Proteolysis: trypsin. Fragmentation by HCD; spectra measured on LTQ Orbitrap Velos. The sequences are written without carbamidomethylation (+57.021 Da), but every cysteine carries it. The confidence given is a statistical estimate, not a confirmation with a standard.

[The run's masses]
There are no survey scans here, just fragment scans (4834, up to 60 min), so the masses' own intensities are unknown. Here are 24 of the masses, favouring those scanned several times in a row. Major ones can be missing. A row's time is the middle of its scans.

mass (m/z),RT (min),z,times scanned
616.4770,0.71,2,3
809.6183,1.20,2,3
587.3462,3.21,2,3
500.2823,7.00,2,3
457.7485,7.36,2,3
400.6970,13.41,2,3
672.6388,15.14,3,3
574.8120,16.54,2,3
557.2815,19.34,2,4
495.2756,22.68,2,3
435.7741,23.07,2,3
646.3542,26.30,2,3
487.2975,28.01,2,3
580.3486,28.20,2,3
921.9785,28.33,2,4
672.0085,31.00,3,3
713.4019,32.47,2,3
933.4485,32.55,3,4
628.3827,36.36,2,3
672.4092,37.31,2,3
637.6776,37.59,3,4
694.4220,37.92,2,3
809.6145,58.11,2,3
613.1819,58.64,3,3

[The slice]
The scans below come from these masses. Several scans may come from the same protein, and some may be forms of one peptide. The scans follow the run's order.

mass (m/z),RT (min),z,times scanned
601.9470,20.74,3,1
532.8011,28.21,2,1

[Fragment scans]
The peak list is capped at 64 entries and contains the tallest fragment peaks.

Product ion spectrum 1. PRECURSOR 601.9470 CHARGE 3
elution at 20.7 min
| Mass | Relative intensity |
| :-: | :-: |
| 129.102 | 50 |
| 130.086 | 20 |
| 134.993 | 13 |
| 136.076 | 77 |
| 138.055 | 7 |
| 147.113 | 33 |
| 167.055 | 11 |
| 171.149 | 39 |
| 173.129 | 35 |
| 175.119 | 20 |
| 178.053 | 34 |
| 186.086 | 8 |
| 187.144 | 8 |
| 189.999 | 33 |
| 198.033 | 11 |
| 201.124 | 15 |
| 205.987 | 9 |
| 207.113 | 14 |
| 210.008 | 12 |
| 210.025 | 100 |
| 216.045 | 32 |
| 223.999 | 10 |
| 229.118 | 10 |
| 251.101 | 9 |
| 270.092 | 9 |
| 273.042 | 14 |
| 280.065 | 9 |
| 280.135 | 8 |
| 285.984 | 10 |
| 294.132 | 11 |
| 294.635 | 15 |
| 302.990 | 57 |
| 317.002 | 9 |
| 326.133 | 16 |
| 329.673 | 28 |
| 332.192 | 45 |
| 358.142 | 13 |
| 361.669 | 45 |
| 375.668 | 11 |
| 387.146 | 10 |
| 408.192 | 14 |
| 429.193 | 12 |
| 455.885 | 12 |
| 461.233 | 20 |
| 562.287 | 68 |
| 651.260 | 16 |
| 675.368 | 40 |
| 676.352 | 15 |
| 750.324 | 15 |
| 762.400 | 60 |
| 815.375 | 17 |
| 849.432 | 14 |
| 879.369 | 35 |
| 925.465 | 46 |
ID: AM[+15.9949]REM[+15.9949]VEYSLTEGQK 99%
Annotated peaks: 129.102 (y1-H2O), 130.086 (y1-NH3), 136.076 (immonium Y), 147.113 (y1), 173.129 (SL-CO internal), 186.086 (GQ internal), 201.124 (SL internal), 229.118 (VE internal), 251.101 (YS internal), 326.133 (b5++), 329.673 (y6-NH3++), 332.192 (y3), 375.668 (b6++), 461.233 (y4), 562.287 (y5), 651.260 (b5), 675.368 (y6), 750.324 (b6), 762.400 (y7), 815.375 (b7-CH4SO), 879.369 (b7), 925.465 (y8)

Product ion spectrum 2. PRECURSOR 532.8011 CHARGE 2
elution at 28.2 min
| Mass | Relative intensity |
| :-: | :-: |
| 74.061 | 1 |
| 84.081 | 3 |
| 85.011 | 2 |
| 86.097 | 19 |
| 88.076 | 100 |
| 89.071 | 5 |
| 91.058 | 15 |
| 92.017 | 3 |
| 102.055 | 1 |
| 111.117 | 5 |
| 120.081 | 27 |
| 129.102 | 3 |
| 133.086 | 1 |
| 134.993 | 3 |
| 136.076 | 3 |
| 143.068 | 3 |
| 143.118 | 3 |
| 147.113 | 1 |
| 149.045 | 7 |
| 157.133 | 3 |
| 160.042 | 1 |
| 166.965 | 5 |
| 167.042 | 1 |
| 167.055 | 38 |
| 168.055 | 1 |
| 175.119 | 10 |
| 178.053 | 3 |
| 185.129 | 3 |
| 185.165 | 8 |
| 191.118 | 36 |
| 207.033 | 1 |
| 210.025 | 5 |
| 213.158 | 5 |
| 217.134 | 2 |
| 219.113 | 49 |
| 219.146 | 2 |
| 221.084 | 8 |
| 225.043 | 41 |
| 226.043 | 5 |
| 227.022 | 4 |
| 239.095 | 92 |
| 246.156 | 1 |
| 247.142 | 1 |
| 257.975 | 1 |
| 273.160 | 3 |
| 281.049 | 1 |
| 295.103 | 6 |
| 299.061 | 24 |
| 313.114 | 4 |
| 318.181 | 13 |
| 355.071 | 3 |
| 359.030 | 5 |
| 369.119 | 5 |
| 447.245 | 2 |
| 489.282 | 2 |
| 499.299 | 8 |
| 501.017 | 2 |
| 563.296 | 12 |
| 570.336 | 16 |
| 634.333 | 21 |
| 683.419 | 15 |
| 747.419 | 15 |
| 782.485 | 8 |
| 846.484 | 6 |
ID: AFVLAGM[+15.9949]LAR 99%
Annotated peaks: 86.097 (immonium L/I), 120.081 (immonium F), 175.119 (y1), 191.118 (a2), 219.113 (b2), 246.156 (y2), 318.181 (b3), 499.299 (y5-CH4SO), 563.296 (y5), 570.336 (y6-CH4SO), 634.333 (y6), 683.419 (y7-CH4SO), 747.419 (y7), 782.485 (y8-CH4SO), 846.484 (y8)

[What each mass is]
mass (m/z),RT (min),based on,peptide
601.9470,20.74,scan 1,AM[+15.9949]REM[+15.9949]VEYSLTEGQK
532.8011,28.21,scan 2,AFVLAGM[+15.9949]LAR